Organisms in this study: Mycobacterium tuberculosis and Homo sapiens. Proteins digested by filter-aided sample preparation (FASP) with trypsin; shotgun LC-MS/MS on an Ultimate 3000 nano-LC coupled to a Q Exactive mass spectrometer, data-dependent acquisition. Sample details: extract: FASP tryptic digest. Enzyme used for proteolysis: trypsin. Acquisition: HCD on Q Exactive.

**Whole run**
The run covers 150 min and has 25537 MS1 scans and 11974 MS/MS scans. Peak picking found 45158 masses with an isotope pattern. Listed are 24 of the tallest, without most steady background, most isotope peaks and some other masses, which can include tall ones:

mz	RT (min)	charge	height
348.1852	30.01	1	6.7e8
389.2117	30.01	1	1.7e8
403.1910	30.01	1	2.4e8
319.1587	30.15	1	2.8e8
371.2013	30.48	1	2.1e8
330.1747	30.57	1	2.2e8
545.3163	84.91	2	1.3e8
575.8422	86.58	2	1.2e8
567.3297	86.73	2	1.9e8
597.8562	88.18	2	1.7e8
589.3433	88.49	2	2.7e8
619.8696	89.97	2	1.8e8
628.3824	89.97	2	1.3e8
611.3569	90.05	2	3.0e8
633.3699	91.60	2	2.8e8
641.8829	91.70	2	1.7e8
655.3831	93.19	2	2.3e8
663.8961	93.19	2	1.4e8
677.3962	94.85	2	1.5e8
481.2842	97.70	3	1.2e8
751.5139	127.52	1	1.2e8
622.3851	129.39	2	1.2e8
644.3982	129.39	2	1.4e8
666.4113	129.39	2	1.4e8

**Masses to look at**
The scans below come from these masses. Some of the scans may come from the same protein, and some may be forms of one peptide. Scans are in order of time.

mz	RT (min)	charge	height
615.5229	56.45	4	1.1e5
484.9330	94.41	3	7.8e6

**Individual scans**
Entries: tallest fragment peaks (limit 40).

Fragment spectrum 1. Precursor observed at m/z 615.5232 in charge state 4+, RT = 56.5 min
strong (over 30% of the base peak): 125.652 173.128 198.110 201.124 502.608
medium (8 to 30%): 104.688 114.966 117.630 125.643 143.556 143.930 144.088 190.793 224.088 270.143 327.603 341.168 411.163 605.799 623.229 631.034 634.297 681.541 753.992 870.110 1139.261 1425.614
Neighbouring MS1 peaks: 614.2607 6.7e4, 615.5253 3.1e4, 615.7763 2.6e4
Peak assignments: nothing assigned
Ranked matches: no reliable match

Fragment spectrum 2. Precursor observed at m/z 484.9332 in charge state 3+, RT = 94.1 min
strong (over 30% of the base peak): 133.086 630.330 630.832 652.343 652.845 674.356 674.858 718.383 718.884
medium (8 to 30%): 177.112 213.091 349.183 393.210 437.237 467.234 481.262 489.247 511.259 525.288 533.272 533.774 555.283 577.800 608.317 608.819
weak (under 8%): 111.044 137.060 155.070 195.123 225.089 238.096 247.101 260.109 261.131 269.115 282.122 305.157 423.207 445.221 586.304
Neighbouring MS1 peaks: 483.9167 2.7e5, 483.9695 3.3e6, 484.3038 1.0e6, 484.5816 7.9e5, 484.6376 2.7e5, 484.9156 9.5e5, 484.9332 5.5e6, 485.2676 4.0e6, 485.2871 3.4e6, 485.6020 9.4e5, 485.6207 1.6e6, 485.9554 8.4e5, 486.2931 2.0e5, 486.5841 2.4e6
Peak assignments: 393.21 y(7)^2+, 533.77 y(10)^2+, 630.33 b(12)-H2O^2+, 630.83 b(12)-NH3^2+
Ranked matches:
1) RKTPSPTVPESPR as its M+1 isotope | 30%
2) HSRALSWAARAAR | 5%

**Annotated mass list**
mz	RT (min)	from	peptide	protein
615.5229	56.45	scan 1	unlabelled	-
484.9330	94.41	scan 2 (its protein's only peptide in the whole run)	RKTPSPTVPESPR as its M+1 isotope (only a guess)	TTN, if the peptide is right (rests on one peptide)